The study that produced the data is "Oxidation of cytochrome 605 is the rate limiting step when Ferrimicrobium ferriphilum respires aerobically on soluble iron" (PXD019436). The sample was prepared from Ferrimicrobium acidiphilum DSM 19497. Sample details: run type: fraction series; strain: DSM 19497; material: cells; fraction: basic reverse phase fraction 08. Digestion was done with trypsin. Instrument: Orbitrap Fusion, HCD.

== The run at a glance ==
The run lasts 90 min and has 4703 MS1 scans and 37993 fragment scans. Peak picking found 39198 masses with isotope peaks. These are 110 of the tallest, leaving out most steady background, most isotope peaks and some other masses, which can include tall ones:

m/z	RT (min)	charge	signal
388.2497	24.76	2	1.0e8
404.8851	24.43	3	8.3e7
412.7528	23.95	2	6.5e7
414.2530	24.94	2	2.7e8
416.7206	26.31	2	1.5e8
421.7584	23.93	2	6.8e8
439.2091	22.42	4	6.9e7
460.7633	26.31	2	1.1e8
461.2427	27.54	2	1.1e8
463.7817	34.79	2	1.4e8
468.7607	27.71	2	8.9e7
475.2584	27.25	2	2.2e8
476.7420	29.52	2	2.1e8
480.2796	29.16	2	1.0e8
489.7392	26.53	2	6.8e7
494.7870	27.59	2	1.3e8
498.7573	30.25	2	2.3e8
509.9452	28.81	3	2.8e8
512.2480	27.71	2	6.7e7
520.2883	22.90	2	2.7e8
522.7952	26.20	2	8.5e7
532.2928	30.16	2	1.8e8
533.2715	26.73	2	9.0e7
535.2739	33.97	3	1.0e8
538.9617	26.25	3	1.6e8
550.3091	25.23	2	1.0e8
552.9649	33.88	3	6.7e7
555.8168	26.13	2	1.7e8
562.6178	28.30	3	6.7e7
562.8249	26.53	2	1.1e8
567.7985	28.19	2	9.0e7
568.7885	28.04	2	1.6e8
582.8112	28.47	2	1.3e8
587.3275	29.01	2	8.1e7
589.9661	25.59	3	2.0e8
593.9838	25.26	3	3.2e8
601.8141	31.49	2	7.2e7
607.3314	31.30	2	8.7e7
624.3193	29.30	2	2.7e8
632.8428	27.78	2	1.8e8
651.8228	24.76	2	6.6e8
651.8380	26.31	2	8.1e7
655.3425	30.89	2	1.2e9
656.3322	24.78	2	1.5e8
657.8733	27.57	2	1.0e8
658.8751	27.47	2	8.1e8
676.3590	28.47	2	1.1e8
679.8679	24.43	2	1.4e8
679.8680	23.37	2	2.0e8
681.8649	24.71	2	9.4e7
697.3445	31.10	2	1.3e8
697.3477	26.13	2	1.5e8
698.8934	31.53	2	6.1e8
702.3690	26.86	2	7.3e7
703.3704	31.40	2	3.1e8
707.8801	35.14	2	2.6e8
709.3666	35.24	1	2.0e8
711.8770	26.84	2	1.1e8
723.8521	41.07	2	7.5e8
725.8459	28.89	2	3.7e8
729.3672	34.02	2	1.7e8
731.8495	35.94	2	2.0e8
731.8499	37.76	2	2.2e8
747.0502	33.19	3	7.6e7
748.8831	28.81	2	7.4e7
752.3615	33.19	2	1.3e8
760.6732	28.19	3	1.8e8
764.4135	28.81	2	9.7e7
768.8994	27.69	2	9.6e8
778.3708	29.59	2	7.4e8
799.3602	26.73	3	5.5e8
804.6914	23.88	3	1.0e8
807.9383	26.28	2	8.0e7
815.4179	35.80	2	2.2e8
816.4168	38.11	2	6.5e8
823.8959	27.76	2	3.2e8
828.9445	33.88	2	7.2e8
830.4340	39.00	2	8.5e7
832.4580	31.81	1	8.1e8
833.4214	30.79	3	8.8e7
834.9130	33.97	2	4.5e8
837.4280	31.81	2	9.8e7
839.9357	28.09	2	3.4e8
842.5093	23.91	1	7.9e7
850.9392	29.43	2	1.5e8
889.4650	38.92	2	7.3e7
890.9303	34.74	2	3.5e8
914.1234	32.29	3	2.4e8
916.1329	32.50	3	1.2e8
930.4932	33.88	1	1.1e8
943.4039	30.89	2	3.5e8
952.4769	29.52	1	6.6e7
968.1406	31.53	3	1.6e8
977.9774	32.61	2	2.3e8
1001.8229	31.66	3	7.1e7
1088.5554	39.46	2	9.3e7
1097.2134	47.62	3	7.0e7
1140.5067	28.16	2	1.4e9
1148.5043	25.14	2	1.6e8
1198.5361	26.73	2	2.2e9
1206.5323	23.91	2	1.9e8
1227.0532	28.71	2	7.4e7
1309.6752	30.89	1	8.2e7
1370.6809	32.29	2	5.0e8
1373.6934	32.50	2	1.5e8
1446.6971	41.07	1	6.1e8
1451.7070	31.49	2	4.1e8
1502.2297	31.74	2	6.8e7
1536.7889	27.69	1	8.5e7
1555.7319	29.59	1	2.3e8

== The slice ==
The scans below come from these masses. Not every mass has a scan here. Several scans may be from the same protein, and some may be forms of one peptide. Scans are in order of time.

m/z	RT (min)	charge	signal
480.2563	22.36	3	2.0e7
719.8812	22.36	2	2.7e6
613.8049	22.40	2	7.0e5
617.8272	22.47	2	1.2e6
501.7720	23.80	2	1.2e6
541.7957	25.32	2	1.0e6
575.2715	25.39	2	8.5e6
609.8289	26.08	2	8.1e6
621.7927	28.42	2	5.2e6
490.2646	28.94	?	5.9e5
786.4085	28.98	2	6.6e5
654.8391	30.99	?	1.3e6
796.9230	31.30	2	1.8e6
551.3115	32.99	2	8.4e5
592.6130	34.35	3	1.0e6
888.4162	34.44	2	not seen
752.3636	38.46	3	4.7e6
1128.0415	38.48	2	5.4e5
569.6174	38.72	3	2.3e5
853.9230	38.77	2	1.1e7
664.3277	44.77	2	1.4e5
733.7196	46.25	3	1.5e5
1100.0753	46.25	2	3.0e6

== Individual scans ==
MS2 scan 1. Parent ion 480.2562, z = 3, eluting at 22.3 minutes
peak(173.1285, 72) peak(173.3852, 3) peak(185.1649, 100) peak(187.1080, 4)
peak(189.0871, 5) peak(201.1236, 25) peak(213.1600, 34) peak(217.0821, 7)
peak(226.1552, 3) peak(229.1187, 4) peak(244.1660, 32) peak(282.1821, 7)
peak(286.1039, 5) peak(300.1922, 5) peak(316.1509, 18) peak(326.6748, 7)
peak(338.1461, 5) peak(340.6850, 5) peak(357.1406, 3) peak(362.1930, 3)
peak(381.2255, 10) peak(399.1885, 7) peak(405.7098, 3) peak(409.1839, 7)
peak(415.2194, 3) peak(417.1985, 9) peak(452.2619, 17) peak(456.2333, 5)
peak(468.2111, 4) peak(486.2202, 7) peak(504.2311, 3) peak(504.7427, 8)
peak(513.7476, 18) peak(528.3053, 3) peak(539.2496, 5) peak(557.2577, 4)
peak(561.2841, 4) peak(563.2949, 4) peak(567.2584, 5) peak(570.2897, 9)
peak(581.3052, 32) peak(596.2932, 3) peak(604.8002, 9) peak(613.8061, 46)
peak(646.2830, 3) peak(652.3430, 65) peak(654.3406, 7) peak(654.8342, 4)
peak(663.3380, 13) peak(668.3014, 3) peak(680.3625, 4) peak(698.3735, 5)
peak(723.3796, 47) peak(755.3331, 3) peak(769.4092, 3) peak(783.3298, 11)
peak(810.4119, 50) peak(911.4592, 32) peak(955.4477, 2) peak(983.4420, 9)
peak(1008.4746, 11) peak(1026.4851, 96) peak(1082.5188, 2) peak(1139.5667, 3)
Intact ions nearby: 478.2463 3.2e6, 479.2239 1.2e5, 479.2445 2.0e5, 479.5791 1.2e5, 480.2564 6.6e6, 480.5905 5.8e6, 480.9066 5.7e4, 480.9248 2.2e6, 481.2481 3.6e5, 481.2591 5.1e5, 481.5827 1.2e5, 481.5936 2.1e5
Peptide call: IVSIDTSAAEAHPK
Certainty: secure, 99%
Protein: Carbon monoxide dehydrogenase large chain (cutL2, A0A0D8FV27)
Assignments:
| m/z | ion |
|---|---|
| 185.16 | a2 |
| 1026.49 | y10 |
| 173.13 | int SI-CO |
| 652.34 | y6 |
| 810.41 | y8 |
| 723.38 | y7 |
| 613.81 | y12^2 |
| 213.16 | b2 |
| 911.46 | y9 |
| 581.31 | y5 |
| 244.17 | y2 |
| 201.12 | int SI |
| 513.75 | y10^2 |
| 316.15 | int SID |
| 452.26 | y4 |
| 663.34 | y13^2 |
| 1008.47 | y10-H2O |
| 381.23 | y3 |
| 604.80 | y12-H2O^2 |
| 417.20 | int SIDT |
| 570.29 | y11^2 |
| 504.74 | y10-H2O^2 |
| 217.08 | int DT |
| 409.18 | int AEAH |
| 654.34 | y13-H2O^2 |
| 326.67 | y6^2 |
| 282.18 | b3-H2O |
| 300.19 | b3 |
| 456.23 | y9^2 |
| 189.09 | int TS |
| 338.15 | int EAH |
| 698.37 | b7-H2O |
| 563.29 | y5-H2O |
| 229.12 | int ID |
| 187.11 | int VS |
| 561.28 | y11-H2O^2 |
| 226.16 | y2-H2O |
| 415.22 | int VSID |
| 1139.57 | y11 |
| 405.71 | y8^2 |
| 362.19 | y7^2 |
| 528.31 | b5 |
| 769.41 | b8-H2O |

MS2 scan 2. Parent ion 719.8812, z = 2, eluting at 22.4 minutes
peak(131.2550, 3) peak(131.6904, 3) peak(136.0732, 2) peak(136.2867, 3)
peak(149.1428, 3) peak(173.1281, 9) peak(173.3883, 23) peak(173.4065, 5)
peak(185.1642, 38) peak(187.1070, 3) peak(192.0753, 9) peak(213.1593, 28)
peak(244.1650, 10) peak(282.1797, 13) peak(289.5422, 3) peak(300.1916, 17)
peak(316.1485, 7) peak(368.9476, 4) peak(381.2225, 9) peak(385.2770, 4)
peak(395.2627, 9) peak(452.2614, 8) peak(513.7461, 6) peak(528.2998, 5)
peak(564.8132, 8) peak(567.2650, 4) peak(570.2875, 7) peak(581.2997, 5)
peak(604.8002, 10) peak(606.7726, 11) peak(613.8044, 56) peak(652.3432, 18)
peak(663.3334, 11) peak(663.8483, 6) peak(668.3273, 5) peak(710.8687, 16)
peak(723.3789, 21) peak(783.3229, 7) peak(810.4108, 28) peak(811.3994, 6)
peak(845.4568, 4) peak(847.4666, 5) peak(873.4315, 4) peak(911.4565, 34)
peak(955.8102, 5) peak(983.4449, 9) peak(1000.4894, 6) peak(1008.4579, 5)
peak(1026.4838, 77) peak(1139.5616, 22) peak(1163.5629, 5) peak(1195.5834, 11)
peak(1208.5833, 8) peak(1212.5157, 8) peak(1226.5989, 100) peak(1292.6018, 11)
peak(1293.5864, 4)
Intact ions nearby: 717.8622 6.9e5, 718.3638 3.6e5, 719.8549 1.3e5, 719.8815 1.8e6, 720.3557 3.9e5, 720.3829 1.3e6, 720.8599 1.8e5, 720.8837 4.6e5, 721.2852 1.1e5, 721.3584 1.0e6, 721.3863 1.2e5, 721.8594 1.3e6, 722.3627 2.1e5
The same neutral mass as scan 1, in a different charge state and at about the same time. The peaks in common include that scan's y8, y9, y10, y10^2, y11, y11^2, y12^2 and y13^2.
Peptide call: IVSIDTSAAEAHPK
Certainty: secure, 99%
Protein: Carbon monoxide dehydrogenase large chain (cutL2, A0A0D8FV27)
Assignments:
| m/z | ion |
|---|---|
| 1226.60 | y12 |
| 1026.48 | y10 |
| 613.80 | y12^2 |
| 185.16 | a2 |
| 911.46 | y9 |
| 213.16 | b2 |
| 810.41 | y8 |
| 1139.56 | y11 |
| 723.38 | y7 |
| 652.34 | y6 |
| 300.19 | b3 |
| 710.87 | prec-H2O^2 |
| 282.18 | b3-H2O |
| 1195.58 | b12 |
| 663.33 | y13^2 |
| 604.80 | y12-H2O^2 |
| 244.17 | y2 |
| 395.26 | b4-H2O |
| 381.22 | y3 |
| 1208.58 | y12-H2O |
| 452.26 | y4 |
| 316.15 | int SID |
| 570.29 | y11^2 |
| 513.75 | y10^2 |
| 581.30 | y5 |
| 528.30 | b5 |
| 187.11 | int VS |

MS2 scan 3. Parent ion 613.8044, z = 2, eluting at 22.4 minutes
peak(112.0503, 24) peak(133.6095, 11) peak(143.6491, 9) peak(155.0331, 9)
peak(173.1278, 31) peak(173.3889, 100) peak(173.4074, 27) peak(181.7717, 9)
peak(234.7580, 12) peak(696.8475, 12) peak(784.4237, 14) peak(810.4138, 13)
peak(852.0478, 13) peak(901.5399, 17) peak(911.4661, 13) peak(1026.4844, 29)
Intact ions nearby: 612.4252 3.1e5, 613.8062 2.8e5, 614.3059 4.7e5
Relative to scan 1, this peptide measures about 212.15 Da lighter. The two peak together, so the shorter may have broken off the longer in the ion source. Recurring here: that scan's y8, y9 and y10.
Peptide call: SIDTSAAEAHPK
Certainty: probable, 90%
Protein: Carbon monoxide dehydrogenase large chain (cutL2, A0A0D8FV27)
Assignments:
| m/z | ion |
|---|---|
| 173.13 | a2 |
| 1026.48 | y10 |
| 810.41 | y8 |
| 911.47 | y9 |

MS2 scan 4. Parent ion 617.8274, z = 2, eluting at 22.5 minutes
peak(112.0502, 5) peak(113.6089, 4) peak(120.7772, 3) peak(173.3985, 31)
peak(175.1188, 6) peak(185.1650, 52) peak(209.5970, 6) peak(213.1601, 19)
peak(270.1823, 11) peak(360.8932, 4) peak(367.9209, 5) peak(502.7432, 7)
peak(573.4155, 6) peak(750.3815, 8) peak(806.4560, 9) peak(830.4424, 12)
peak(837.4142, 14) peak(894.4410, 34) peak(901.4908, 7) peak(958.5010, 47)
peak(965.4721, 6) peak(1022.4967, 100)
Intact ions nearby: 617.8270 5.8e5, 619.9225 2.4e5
Peptide call: LVGAGSTEM[Oxidation]VVR
Certainty: secure, 99%
Protein: NADH-quinone oxidoreductase (nqo3, A0A0D8FYQ4)
Assignments:
| m/z | ion |
|---|---|
| 1022.50 | y10 |
| 185.17 | a2 |
| 958.50 | y10-CH4SO |
| 894.44 | y8 |
| 213.16 | b2 |
| 837.41 | y7 |
| 830.44 | y8-CH4SO |
| 270.18 | b3 |
| 750.38 | y6 |
| 502.74 | y10-H2O^2 |
| 965.47 | y9 |
| 175.12 | y1 |

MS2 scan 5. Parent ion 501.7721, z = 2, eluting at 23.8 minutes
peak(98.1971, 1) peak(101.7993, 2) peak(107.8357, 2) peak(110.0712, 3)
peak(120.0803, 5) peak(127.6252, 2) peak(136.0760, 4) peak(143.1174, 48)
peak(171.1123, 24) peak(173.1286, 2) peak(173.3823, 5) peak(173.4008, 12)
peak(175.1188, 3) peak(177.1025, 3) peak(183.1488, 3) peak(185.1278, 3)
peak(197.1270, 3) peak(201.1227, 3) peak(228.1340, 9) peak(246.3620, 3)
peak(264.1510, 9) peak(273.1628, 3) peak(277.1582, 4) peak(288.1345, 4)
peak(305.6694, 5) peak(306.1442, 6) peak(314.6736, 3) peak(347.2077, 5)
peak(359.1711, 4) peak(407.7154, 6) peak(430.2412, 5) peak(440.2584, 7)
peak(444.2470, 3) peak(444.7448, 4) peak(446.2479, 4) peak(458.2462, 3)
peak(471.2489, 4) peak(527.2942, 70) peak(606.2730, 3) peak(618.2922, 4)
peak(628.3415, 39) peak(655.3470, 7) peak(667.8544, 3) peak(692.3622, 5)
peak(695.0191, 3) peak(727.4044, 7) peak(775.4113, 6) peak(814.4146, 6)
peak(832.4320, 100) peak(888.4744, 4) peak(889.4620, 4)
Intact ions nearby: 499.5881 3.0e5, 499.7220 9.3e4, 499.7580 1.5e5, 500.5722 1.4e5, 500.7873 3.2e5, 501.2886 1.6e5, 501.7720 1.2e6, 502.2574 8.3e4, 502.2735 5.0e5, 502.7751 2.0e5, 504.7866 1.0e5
Peptide call: AVGFTPSAPR
Certainty: secure, 99%
Protein: NADH-quinone oxidoreductase (nqo3, A0A0D8FYQ4)
Assignments:
| m/z | ion |
|---|---|
| 832.43 | y8 |
| 527.29 | y5 |
| 143.12 | a2 |
| 628.34 | y6 |
| 171.11 | b2 |
| 264.15 | y5^2 |
| 228.13 | b3 |
| 306.14 | int GFT |
| 775.41 | y7 |
| 407.72 | y8-H2O^2 |
| 814.41 | y8-H2O |
| 305.67 | y6-H2O^2 |
| 120.08 | immonium F |
| 430.24 | y4 |
| 288.13 | int GFT-H2O |
| 175.12 | y1 |
| 314.67 | y6^2 |

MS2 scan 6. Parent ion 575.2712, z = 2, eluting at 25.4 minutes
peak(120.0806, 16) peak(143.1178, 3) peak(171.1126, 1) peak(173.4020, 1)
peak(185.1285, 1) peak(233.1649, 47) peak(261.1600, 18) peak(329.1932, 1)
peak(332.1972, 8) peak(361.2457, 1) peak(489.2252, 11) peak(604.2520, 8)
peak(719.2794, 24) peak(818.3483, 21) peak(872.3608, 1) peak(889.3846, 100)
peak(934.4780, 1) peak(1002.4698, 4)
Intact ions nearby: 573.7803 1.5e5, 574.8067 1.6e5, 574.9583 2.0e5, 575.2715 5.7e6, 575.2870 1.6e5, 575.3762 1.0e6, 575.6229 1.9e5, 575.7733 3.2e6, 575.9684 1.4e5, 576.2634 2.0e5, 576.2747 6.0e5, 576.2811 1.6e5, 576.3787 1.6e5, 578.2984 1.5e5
Peptide call: FIAVDDC[Carbamidomethyl]GPR
Certainty: secure, 99%
Protein: Carbon monoxide dehydrogenase large chain (cutL2, A0A0D8FV27)
Assignments:
| m/z | ion |
|---|---|
| 889.38 | y8 |
| 233.16 | a2 |
| 719.28 | y6 |
| 818.35 | y7 |
| 261.16 | b2 |
| 120.08 | immonium F |
| 489.23 | y4 |
| 332.20 | b3 |
| 604.25 | y5 |
| 1002.47 | y9 |
| 143.12 | int AV-CO |
| 329.19 | y3 |
| 872.36 | y8-NH3 |
| 171.11 | int AV |
| 185.13 | int IA |

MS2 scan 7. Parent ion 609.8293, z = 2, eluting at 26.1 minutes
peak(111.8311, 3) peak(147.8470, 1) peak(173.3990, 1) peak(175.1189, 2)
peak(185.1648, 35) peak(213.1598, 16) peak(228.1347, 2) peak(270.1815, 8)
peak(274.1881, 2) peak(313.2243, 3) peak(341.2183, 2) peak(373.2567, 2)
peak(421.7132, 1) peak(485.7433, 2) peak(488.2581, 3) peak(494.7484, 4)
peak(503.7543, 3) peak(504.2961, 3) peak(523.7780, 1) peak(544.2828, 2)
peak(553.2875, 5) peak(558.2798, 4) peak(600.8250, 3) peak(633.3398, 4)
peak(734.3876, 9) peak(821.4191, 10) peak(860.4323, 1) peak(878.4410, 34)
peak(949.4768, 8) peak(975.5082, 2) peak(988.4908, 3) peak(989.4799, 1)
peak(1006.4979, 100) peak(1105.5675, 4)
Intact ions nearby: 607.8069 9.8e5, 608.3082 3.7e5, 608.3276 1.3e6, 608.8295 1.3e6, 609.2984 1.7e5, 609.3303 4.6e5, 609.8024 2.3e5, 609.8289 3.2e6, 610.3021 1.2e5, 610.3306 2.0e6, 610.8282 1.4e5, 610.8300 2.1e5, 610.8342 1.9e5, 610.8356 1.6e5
Compared with scan 4, the neutral mass is about 16.00 Da lighter. Recurring here: that scan's b2, b3 and y1. Moved by the same mass: scan 4's y6 to 734.39, y7 to 821.42, y8 to 878.44, y9 to 949.48, y10 to 1006.50.
Peptide call: LVGAGSTEMVVR
Certainty: secure, 99%
Protein: NADH-quinone oxidoreductase (nqo3, A0A0D8FYQ4)
Assignments:
| m/z | ion |
|---|---|
| 1006.50 | y10 |
| 185.16 | a2 |
| 878.44 | y8 |
| 213.16 | b2 |
| 821.42 | y7 |
| 734.39 | y6 |
| 949.48 | y9 |
| 270.18 | b3 |
| 553.29 | y11^2 |
| 633.34 | y5 |
| 494.75 | y10-H2O^2 |
| 1105.57 | y11 |
| 313.22 | a4 |
| 600.83 | prec-H2O^2 |
| 503.75 | y10^2 |
| 504.30 | y4 |
| 988.49 | y10-H2O |
| 341.22 | b4 |
| 175.12 | y1 |
| 274.19 | y2 |
| 373.26 | y3 |
| 228.13 | int VGA |
| 544.28 | y11-H2O^2 |
| 860.43 | y8-H2O |
| 989.48 | y10-NH3 |

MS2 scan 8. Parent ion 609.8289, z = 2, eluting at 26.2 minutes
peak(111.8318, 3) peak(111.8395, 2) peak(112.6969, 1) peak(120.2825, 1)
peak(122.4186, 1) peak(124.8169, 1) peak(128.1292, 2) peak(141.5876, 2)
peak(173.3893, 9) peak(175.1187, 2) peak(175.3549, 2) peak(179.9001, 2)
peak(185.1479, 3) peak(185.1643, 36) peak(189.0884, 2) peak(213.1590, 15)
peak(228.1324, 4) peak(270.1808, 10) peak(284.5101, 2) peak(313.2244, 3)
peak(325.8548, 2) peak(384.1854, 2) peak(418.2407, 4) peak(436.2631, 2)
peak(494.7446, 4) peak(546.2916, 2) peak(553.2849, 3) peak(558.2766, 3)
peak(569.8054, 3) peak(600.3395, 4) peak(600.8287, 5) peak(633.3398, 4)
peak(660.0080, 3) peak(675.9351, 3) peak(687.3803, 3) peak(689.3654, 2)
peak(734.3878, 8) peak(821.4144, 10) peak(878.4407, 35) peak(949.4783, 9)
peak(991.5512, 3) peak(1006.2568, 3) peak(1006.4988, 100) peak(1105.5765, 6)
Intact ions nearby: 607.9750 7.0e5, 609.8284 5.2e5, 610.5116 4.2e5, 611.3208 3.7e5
Same precursor as scan 7 and at about the same time. Shared peaks include scan 7's y5, y6, y7, y8, y9, y10, y11 and y11^2.
Peptide call: LVGAGSTEMVVR
Certainty: secure, 99%
Protein: NADH-quinone oxidoreductase (nqo3, A0A0D8FYQ4)
Assignments:
| m/z | ion |
|---|---|
| 1006.50 | y10 |
| 185.16 | a2 |
| 878.44 | y8 |
| 213.16 | b2 |
| 270.18 | b3 |
| 821.41 | y7 |
| 949.48 | y9 |
| 734.39 | y6 |
| 1105.58 | y11 |
| 600.83 | prec-H2O^2 |
| 633.34 | y5 |
| 228.13 | int VGA |
| 494.74 | y10-H2O^2 |
| 553.28 | y11^2 |
| 175.12 | y1 |
| 189.09 | int ST |

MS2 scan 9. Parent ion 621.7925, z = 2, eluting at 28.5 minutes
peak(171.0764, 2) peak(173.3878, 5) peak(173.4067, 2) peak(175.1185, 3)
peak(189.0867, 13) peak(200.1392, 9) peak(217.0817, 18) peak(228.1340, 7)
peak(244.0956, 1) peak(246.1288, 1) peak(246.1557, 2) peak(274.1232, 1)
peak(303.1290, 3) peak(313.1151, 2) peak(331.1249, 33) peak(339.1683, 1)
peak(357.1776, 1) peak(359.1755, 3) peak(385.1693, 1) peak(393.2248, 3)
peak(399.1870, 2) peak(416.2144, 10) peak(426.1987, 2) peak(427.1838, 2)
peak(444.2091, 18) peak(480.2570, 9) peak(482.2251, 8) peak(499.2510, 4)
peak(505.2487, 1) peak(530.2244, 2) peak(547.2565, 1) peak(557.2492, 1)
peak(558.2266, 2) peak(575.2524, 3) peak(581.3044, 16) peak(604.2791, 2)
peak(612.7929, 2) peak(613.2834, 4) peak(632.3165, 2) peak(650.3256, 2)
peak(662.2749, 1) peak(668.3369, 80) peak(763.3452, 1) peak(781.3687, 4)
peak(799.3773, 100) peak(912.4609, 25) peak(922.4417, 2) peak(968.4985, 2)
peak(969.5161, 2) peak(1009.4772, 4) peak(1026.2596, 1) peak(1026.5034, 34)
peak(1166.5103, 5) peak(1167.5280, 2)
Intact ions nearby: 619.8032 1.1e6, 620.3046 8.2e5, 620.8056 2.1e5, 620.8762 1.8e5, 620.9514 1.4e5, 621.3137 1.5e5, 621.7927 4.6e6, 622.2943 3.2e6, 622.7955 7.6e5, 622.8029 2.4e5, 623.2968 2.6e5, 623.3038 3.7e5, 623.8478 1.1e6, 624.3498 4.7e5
Peptide call: SENLMSTSFAR
Certainty: secure, 99%
Protein: Carbon monoxide dehydrogenase large chain (cutL2, A0A0D8FV27)
Assignments:
| m/z | ion |
|---|---|
| 799.38 | y7 |
| 668.34 | y6 |
| 1026.50 | y9 |
| 331.12 | b3 |
| 912.46 | y8 |
| 217.08 | b2 |
| 444.21 | b4 |
| 581.30 | y5 |
| 189.09 | a2 |
| 416.21 | a4 |
| 200.14 | int NL-CO |
| 480.26 | y4 |
| 228.13 | int NL |
| 1009.48 | y9-NH3 |
| 613.28 | prec-NH3^2 |
| 781.37 | y7-H2O |
| 575.25 | b5 |
| 175.12 | y1 |
| 303.13 | a3 |
| 359.18 | int NLM |
| 393.22 | y3 |
| 426.20 | b4-H2O |
| 650.33 | y6-H2O |
| 558.23 | b5-NH3 |
| 612.79 | prec-H2O^2 |
| 313.12 | b3-H2O |
| 427.18 | b4-NH3 |
| 246.16 | y2 |
| 662.27 | b6 |
| 339.17 | int ENL-H2O |
| 357.18 | int ENL |
| 547.26 | a5 |

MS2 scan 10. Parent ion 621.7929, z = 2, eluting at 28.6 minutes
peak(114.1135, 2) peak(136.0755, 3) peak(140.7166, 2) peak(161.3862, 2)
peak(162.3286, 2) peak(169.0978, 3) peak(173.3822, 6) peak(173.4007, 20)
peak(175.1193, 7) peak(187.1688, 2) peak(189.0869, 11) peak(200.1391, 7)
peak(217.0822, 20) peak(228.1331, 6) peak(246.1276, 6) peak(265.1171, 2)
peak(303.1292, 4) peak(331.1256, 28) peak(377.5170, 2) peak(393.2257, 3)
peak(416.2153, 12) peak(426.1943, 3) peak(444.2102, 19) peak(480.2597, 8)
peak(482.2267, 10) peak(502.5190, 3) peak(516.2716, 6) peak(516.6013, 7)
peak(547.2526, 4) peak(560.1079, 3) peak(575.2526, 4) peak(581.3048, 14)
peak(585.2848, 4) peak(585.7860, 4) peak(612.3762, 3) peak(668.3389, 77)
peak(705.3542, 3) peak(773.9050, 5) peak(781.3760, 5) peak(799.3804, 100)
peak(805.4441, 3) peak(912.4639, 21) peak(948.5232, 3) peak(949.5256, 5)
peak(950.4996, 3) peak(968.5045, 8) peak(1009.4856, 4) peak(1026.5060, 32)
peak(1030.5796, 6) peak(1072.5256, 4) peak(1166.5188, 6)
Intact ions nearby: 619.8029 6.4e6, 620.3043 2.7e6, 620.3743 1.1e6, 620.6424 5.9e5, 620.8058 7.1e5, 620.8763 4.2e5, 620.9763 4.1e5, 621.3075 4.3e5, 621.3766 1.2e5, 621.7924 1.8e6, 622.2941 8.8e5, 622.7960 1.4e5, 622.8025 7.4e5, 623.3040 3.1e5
Same precursor as scan 9 and at about the same time. Shared peaks include scan 9's y1, y3, y4, y5, y6, y7, y8 and y9.
Peptide call: SENLMSTSFAR
Certainty: secure, 99%
Protein: Carbon monoxide dehydrogenase large chain (cutL2, A0A0D8FV27)
Assignments:
| m/z | ion |
|---|---|
| 799.38 | y7 |
| 668.34 | y6 |
| 1026.51 | y9 |
| 331.13 | b3 |
| 912.46 | y8 |
| 217.08 | b2 |
| 444.21 | b4 |
| 581.30 | y5 |
| 416.22 | a4 |
| 189.09 | a2 |
| 480.26 | y4 |
| 200.14 | int NL-CO |
| 175.12 | y1 |
| 228.13 | int NL |
| 781.38 | y7-H2O |
| 1009.49 | y9-NH3 |
| 303.13 | a3 |
| 575.25 | b5 |
| 547.25 | a5 |
| 393.23 | y3 |

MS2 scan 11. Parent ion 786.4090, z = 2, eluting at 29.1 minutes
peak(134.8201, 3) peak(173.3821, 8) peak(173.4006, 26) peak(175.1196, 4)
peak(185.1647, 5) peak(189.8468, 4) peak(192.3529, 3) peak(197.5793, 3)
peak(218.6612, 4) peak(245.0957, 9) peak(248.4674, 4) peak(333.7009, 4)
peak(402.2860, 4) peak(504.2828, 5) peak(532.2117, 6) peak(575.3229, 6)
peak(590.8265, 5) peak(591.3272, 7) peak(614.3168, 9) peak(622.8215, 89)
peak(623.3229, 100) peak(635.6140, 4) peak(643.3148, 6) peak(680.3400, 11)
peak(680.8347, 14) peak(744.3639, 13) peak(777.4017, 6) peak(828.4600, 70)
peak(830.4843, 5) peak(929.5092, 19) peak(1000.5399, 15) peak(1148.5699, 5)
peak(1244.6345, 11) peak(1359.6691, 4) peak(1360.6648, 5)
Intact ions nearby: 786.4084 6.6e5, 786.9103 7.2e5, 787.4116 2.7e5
Peptide call: VLDPM[Oxidation]ATPGVASIER
Certainty: secure, 99%
Protein: NADH-quinone oxidoreductase (nqo3, A0A0D8FYQ4)
Assignments:
| m/z | ion |
|---|---|
| 623.32 | y12^2 isotope |
| 622.82 | y12^2 |
| 828.46 | y8 |
| 929.51 | y9 |
| 1000.54 | y10 |
| 744.36 | b7 |
| 1244.63 | y12 |
| 680.34 | y13^2 |
| 245.10 | int PM[Oxidation] |
| 777.40 | prec-H2O^2 |
| 643.31 | b6 |
| 575.32 | y5 |
| 185.16 | a2 |
| 1360.66 | y13 isotope |
| 590.83 | y12-CH4SO^2 |
| 504.28 | y4 |
| 1359.67 | y13 |
| 175.12 | y1 |

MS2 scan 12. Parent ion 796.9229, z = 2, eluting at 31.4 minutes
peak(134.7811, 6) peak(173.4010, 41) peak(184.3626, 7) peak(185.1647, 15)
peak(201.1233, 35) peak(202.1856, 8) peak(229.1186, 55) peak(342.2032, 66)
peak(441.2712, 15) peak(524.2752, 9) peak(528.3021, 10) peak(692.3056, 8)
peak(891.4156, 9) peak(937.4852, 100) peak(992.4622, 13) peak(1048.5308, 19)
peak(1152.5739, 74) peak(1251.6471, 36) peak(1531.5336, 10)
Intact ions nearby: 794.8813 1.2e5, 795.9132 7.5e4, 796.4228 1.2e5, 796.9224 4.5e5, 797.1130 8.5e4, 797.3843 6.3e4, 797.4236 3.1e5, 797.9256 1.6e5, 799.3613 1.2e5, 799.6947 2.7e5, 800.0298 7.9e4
Peptide call: DIIVSQPTC[Carbamidomethyl]AYVVK
Certainty: probable, 90%
Protein: Anaerobic glycerol-3-phosphate dehydrogenase subunit C (glpC2, A0A0D8FUH6)
Assignments:
| m/z | ion |
|---|---|
| 937.49 | y8 |
| 1152.57 | y10 |
| 342.20 | b3 |
| 229.12 | b2 |
| 1251.65 | y11 |
| 201.12 | a2 |
| 441.27 | b4 |
| 528.30 | b5 |
| 692.31 | int PTC[Carbamidomethyl]AYV |

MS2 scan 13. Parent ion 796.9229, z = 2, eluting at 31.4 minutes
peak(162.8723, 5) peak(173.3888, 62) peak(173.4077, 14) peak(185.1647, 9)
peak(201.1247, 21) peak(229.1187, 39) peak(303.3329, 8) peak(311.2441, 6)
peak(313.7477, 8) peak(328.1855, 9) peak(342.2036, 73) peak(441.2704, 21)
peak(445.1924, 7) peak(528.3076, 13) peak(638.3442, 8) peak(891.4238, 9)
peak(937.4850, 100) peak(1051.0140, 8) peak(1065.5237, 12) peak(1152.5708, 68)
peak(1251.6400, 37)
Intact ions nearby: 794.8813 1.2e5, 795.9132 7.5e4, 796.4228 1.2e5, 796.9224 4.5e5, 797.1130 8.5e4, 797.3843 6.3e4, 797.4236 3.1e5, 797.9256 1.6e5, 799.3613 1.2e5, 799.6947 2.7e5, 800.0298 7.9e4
The same precursor as scan 12 and at about the same time. Shared peaks include scan 12's b2, b3, b4, b5, y8, y10 and y11.
Peptide call: DIIVSQPTC[Carbamidomethyl]AYVVK
Certainty: probable, 90%
Protein: Anaerobic glycerol-3-phosphate dehydrogenase subunit C (glpC2, A0A0D8FUH6)
Assignments:
| m/z | ion |
|---|---|
| 937.49 | y8 |
| 342.20 | b3 |
| 1152.57 | y10 |
| 229.12 | b2 |
| 1251.64 | y11 |
| 441.27 | b4 |
| 201.12 | a2 |
| 528.31 | b5 |
| 638.34 | b6-H2O |

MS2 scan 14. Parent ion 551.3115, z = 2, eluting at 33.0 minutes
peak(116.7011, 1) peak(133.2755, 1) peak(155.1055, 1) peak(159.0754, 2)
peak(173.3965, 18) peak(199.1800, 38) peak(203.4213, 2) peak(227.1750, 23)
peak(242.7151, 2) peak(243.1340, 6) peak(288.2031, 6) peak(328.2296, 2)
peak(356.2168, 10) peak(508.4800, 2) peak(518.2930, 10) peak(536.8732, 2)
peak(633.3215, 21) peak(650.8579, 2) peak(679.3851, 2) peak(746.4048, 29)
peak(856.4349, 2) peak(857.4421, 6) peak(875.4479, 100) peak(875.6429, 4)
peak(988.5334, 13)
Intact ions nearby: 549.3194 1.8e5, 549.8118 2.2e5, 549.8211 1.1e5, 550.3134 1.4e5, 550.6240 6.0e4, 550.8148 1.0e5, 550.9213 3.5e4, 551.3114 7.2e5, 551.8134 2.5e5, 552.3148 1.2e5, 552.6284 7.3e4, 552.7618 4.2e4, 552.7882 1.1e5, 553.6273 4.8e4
Peptide call: LLELDTELR
Certainty: secure, 99%
Protein: Serine--tRNA ligase (serS, A0A0D8FR43)
Assignments:
| m/z | ion |
|---|---|
| 875.45 | y7 |
| 199.18 | a2 |
| 746.40 | y6 |
| 227.18 | b2 |
| 633.32 | y5 |
| 988.53 | y8 |
| 518.29 | y4 |
| 356.22 | b3 |
| 288.20 | y2 |
| 243.13 | int LE |
| 857.44 | y7-H2O |

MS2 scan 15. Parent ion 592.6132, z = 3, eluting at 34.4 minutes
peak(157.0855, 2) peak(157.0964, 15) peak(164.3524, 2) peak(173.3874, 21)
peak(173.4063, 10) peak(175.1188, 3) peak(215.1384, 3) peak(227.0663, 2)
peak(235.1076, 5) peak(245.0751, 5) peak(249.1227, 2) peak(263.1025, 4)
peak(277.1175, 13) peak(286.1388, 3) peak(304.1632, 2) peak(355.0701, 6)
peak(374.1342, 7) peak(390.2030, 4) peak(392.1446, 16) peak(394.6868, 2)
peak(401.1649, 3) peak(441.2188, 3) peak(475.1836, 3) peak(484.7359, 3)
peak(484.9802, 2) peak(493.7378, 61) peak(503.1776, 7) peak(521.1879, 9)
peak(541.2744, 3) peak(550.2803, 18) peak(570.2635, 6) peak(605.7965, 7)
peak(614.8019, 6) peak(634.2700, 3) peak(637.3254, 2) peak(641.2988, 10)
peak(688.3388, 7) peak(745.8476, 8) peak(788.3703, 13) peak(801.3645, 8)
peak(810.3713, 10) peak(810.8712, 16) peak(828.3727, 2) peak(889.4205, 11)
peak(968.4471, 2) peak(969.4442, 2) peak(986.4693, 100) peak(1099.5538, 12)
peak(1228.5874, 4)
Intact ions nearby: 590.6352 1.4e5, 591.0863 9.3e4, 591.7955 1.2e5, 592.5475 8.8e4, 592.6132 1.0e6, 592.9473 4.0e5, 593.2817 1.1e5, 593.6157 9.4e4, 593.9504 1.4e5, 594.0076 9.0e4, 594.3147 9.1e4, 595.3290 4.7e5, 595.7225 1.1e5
Peptide call: GVEDFELPTFAEHQ[Deamidated]R
Certainty: secure, 99%
Protein: Serine--tRNA ligase (serS, A0A0D8FR43)
Assignments:
| m/z | ion |
|---|---|
| 986.47 | y8 |
| 493.74 | y8^2 |
| 550.28 | y9^2 |
| 392.14 | int EDF |
| 810.87 | y13^2 isotope |
| 157.10 | b2 |
| 277.12 | y4-NH3^2 |
| 788.37 | y6 |
| 1099.55 | y9 |
| 889.42 | y7 |
| 810.37 | y13^2 |
| 641.30 | y5 |
| 521.19 | int EDFE |
| 745.85 | y12^2 |
| 801.36 | b14^2 |
| 688.34 | y11^2 |
| 374.13 | int EDF-H2O |
| 605.80 | y10-H2O^2 |
| 614.80 | y10^2 |
| 570.26 | y4 |
| 245.08 | int ED |
| 235.11 | int DF-CO |
| 1228.59 | y10 |
| 263.10 | int DF |
| 390.20 | int FEL |
| 175.12 | y1 |
| 441.22 | y3 |
| 286.14 | b3 |
| 401.16 | b4 |
| 484.74 | y8-H2O^2 |
| 541.27 | y9-H2O^2 |
| 969.44 | y8-NH3 |
| 968.45 | y8-H2O |
| 249.12 | int TF |
| 227.07 | int ED-H2O |
| 394.69 | y6^2 |
| 304.16 | y2 |

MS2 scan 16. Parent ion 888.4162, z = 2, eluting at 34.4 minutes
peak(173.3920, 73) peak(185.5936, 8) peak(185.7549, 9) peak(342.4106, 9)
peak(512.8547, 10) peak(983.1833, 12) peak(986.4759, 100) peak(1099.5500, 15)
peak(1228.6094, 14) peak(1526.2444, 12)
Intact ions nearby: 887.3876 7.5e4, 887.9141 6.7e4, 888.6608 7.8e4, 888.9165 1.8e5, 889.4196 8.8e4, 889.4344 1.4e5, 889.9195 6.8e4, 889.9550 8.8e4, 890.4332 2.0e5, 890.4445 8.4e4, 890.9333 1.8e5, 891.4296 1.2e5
The same neutral mass as scan 15, in a different charge state and at about the same time. The peaks in common include scan 15's y8, y9 and y10.
Peptide call: GVEDFELPTFAEHQ[Deamidated]R
Certainty: uncertain, 50%
Alternative assignments: other, uncertain, 50%
Protein: Serine--tRNA ligase (serS, A0A0D8FR43), if the peptide is right
Assignments:
| m/z | ion |
|---|---|
| 986.48 | y8 |
| 1099.55 | y9 |
| 1228.61 | y10 |

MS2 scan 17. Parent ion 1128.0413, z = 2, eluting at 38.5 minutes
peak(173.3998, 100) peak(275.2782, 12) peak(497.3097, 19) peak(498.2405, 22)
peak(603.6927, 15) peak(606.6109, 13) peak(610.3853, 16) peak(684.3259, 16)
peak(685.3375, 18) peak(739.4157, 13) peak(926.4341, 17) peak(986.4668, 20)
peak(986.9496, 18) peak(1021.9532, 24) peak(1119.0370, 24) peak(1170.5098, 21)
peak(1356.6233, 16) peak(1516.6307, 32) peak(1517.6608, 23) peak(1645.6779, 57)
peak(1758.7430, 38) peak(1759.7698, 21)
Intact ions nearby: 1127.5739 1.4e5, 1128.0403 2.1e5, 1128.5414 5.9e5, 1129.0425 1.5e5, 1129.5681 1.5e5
Peptide call: VIAAAALEC[Carbamidomethyl]SVEDLEWEHGR
Certainty: probable, 90%
Protein: Carbon monoxide dehydrogenase large chain (cutL2, A0A0D8FV27)
Assignments:
| m/z | ion |
|---|---|
| 1645.68 | y13 |
| 1758.74 | y14 |
| 1516.63 | y12 |
| 1021.95 | y18^2 |
| 1119.04 | prec-H2O^2 |
| 498.24 | y4 |
| 1170.51 | y9 |
| 497.31 | b6 |
| 926.43 | y7 |
| 684.33 | y5 |
| 610.39 | b7 |
| 1356.62 | y11 |
| 739.42 | b8 |

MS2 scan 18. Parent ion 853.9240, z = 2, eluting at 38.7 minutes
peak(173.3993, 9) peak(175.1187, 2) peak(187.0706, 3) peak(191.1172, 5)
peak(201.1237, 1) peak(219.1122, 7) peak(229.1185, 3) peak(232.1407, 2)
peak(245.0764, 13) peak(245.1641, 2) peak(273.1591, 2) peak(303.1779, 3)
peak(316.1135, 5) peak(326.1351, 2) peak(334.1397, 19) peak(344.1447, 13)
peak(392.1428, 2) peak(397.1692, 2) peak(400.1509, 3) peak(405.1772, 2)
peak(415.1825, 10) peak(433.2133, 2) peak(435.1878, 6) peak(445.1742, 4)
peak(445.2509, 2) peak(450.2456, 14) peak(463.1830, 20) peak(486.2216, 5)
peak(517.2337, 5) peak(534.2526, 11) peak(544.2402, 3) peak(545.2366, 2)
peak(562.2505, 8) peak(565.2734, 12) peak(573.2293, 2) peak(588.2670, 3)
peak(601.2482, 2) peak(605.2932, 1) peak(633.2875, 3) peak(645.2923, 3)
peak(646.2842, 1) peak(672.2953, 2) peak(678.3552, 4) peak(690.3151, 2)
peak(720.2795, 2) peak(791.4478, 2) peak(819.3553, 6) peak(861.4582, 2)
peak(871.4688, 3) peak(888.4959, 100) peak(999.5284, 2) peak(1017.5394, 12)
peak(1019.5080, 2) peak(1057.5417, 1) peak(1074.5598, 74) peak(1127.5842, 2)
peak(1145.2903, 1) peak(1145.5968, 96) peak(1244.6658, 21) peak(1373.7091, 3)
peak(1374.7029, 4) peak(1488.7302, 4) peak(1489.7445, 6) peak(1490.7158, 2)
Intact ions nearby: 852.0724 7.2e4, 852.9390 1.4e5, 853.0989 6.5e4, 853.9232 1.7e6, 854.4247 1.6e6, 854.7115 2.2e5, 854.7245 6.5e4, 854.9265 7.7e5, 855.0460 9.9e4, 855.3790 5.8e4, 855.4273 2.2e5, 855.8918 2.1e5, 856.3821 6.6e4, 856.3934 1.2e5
Peptide call: FADEVAGEPLIDFAGR
Certainty: secure, 99%
Protein: NADH-quinone oxidoreductase (nqo3, A0A0D8FYQ4)
Assignments:
| m/z | ion |
|---|---|
| 888.50 | y8 |
| 1145.60 | y11 |
| 1074.56 | y10 |
| 1244.67 | y12 |
| 463.18 | b4 |
| 334.14 | b3 |
| 450.25 | y4 |
| 245.08 | int DE |
| 344.14 | int DEV |
| 565.27 | y5 |
| 1017.54 | y9 |
| 534.25 | a5 |
| 415.18 | int ADEV |
| 562.25 | b5 |
| 219.11 | b2 |
| 1489.74 | y14 isotope |
| 435.19 | a4 |
| 819.36 | b8 |
| 191.12 | a2 |
| 316.11 | int ADE |
| 1488.73 | y14 |
| 678.36 | y6 |
| 1374.70 | y13 isotope |
| 445.17 | b4-H2O |
| 229.12 | int EV |
| 1373.71 | y13 |
| 633.29 | b6 |
| 187.07 | int AD |
| 303.18 | y3 |
| 871.47 | y8-NH3 |
| 544.24 | b5-H2O |
| 232.14 | y2 |
| 326.14 | int DEV-H2O |
| 690.32 | b7 |
| 1127.58 | y11-H2O |
| 791.45 | y7 |
| 999.53 | y9-H2O |
| 672.30 | b7-H2O |
| 175.12 | y1 |
| 201.12 | int EV-CO |
| 1057.54 | y10-NH3 |
| 605.29 | a6 |

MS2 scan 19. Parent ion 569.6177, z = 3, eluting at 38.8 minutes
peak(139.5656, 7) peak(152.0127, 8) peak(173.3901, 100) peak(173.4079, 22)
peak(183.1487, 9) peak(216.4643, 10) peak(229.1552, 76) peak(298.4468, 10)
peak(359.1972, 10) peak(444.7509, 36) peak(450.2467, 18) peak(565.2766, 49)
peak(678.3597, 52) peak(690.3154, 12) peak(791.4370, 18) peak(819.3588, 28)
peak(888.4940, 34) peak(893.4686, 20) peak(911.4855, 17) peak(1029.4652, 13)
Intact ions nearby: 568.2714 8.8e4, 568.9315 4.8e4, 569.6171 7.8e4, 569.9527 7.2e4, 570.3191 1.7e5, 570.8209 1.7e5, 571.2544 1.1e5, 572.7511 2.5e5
Same neutral mass as scan 18, at another charge and at about the same time. Recurring here: that scan's b7, b8, y4, y5, y6, y7 and y8.
Peptide call: FADEVAGEPLIDFAGR
Certainty: probable, 90%
Protein: NADH-quinone oxidoreductase (nqo3, A0A0D8FYQ4)
Assignments:
| m/z | ion |
|---|---|
| 678.36 | y6 |
| 565.28 | y5 |
| 444.75 | y8^2 |
| 888.49 | y8 |
| 819.36 | b8 |
| 791.44 | y7 |
| 450.25 | y4 |
| 690.32 | b7 |

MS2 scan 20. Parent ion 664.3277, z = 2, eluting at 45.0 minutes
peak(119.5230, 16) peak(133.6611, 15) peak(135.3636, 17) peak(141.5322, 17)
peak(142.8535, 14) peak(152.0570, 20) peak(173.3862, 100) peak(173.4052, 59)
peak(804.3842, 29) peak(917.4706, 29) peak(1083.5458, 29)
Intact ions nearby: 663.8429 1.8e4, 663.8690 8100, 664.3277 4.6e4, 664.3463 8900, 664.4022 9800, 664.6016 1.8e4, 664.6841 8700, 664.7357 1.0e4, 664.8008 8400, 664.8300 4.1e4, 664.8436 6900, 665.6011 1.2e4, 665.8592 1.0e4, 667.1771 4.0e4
Peptide call: FPAGFFHIFTGS
Certainty: favoured, 75%
Alternative assignments: other, outside chance, 25%
Protein: Carbon monoxide dehydrogenase large chain (cutL2, A0A0D8FV27), if the peptide is right
Assignments:
| m/z | ion |
|---|---|
| 917.47 | b8 |
| 1083.55 | y10 |
| 804.38 | b7 |

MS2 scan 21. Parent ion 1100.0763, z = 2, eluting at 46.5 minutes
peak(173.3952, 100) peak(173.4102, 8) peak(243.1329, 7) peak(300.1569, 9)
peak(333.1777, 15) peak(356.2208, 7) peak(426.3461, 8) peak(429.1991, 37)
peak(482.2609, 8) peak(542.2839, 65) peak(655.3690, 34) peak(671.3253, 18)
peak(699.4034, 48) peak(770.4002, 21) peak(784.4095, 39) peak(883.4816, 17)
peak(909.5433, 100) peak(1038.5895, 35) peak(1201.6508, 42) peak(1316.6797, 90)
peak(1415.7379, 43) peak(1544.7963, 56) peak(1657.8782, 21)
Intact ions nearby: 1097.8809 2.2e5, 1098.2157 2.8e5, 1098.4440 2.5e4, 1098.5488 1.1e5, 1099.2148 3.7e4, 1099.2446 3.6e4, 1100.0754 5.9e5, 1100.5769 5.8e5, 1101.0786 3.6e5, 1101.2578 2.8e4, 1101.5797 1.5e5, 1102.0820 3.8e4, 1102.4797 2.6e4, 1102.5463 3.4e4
Peptide call: DALELIEVDYEPLPAVVDAK
Certainty: secure, 99%
Protein: Carbon monoxide dehydrogenase large chain (cutL2, A0A0D8FV27)
Assignments:
| m/z | ion |
|---|---|
| 909.54 | y9 |
| 1316.68 | y12 |
| 542.28 | b5 |
| 1544.80 | y14 |
| 699.40 | y7 |
| 1415.74 | y13 |
| 1201.65 | y11 |
| 784.41 | b7 |
| 429.20 | b4 |
| 1038.59 | y10 |
| 655.37 | b6 |
| 1657.88 | y15 |
| 883.48 | b8 |
| 333.18 | y3 |
| 300.16 | b3 |
| 482.26 | int PAVVD |
| 356.22 | int LEL |
| 243.13 | int LE |

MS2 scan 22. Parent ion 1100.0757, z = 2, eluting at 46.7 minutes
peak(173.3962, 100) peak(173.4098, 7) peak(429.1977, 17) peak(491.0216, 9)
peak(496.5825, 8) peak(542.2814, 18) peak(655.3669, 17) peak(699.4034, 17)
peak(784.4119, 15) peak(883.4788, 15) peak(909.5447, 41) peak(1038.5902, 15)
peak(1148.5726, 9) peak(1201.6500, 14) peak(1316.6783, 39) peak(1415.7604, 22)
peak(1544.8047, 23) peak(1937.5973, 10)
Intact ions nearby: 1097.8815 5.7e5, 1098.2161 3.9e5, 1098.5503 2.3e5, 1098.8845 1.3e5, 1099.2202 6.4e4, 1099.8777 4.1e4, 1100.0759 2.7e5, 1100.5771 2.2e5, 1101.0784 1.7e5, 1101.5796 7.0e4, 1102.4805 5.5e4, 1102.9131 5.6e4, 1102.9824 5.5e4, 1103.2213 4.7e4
Same precursor as scan 21 and at about the same time. Shared peaks include scan 21's b8, y7, y9, y10, y11, y12, y13 and y14.
Peptide call: DALELIEVDYEPLPAVVDAK
Certainty: probable, 90%
Protein: Carbon monoxide dehydrogenase large chain (cutL2, A0A0D8FV27)
Assignments:
| m/z | ion |
|---|---|
| 909.54 | y9 |
| 1316.68 | y12 |
| 1544.80 | y14 |
| 1415.76 | y13 |
| 542.28 | b5 |
| 699.40 | y7 |
| 429.20 | b4 |
| 655.37 | b6 |
| 1038.59 | y10 |
| 883.48 | b8 |
| 784.41 | b7 |
| 1201.65 | y11 |

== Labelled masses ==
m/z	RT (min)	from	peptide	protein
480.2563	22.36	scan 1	IVSIDTSAAEAHPK	cutL2
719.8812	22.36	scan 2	IVSIDTSAAEAHPK	cutL2
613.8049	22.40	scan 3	SIDTSAAEAHPK	cutL2
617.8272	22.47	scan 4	LVGAGSTEM[Oxidation]VVR	nqo3
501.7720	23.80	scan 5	AVGFTPSAPR	nqo3
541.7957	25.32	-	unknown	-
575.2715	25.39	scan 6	FIAVDDC[Carbamidomethyl]GPR	cutL2
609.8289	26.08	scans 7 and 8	LVGAGSTEMVVR	nqo3
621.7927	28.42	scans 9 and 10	SENLMSTSFAR	cutL2
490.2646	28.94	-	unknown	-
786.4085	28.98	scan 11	VLDPM[Oxidation]ATPGVASIER	nqo3
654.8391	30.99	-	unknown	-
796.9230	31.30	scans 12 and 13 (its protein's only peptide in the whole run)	DIIVSQPTC[Carbamidomethyl]AYVVK	glpC2 (rests on one peptide)
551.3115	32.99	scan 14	LLELDTELR	serS
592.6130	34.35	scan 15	GVEDFELPTFAEHQ[Deamidated]R	serS
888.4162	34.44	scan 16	GVEDFELPTFAEHQ[Deamidated]R (uncertain)	serS, if the peptide is right
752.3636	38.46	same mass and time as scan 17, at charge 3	VIAAAALEC[Carbamidomethyl]SVEDLEWEHGR	cutL2
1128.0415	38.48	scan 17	VIAAAALEC[Carbamidomethyl]SVEDLEWEHGR	cutL2
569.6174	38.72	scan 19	FADEVAGEPLIDFAGR	nqo3
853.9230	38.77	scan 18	FADEVAGEPLIDFAGR	nqo3
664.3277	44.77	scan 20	FPAGFFHIFTGS (uncertain)	cutL2, if the peptide is right
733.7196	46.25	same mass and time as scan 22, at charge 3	DALELIEVDYEPLPAVVDAK	cutL2
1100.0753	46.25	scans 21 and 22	DALELIEVDYEPLPAVVDAK	cutL2

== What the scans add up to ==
- Scans 1, 2, 3, 6, 9, 10, 17, 21 and 22: 6 peptides of Carbon monoxide dehydrogenase large chain (cutL2, A0A0D8FV27). These scans cover residues 64-77, 131-150, 293-303, 587-606 and 676-685 of its 807 residues. Scan 20 may belong here too.
- Scans 4, 5, 7, 8, 11, 18 and 19: 4 peptides of NADH-quinone oxidoreductase (nqo3, A0A0D8FYQ4). These scans cover residues 162-177, 493-502, 674-688 and 790-801 of its 838 residues.
- Scans 14 and 15: 2 peptides of Serine--tRNA ligase (serS, A0A0D8FR43). These scans cover residues 31-39 and 137-151 of its 447 residues. Scan 16 may belong here too.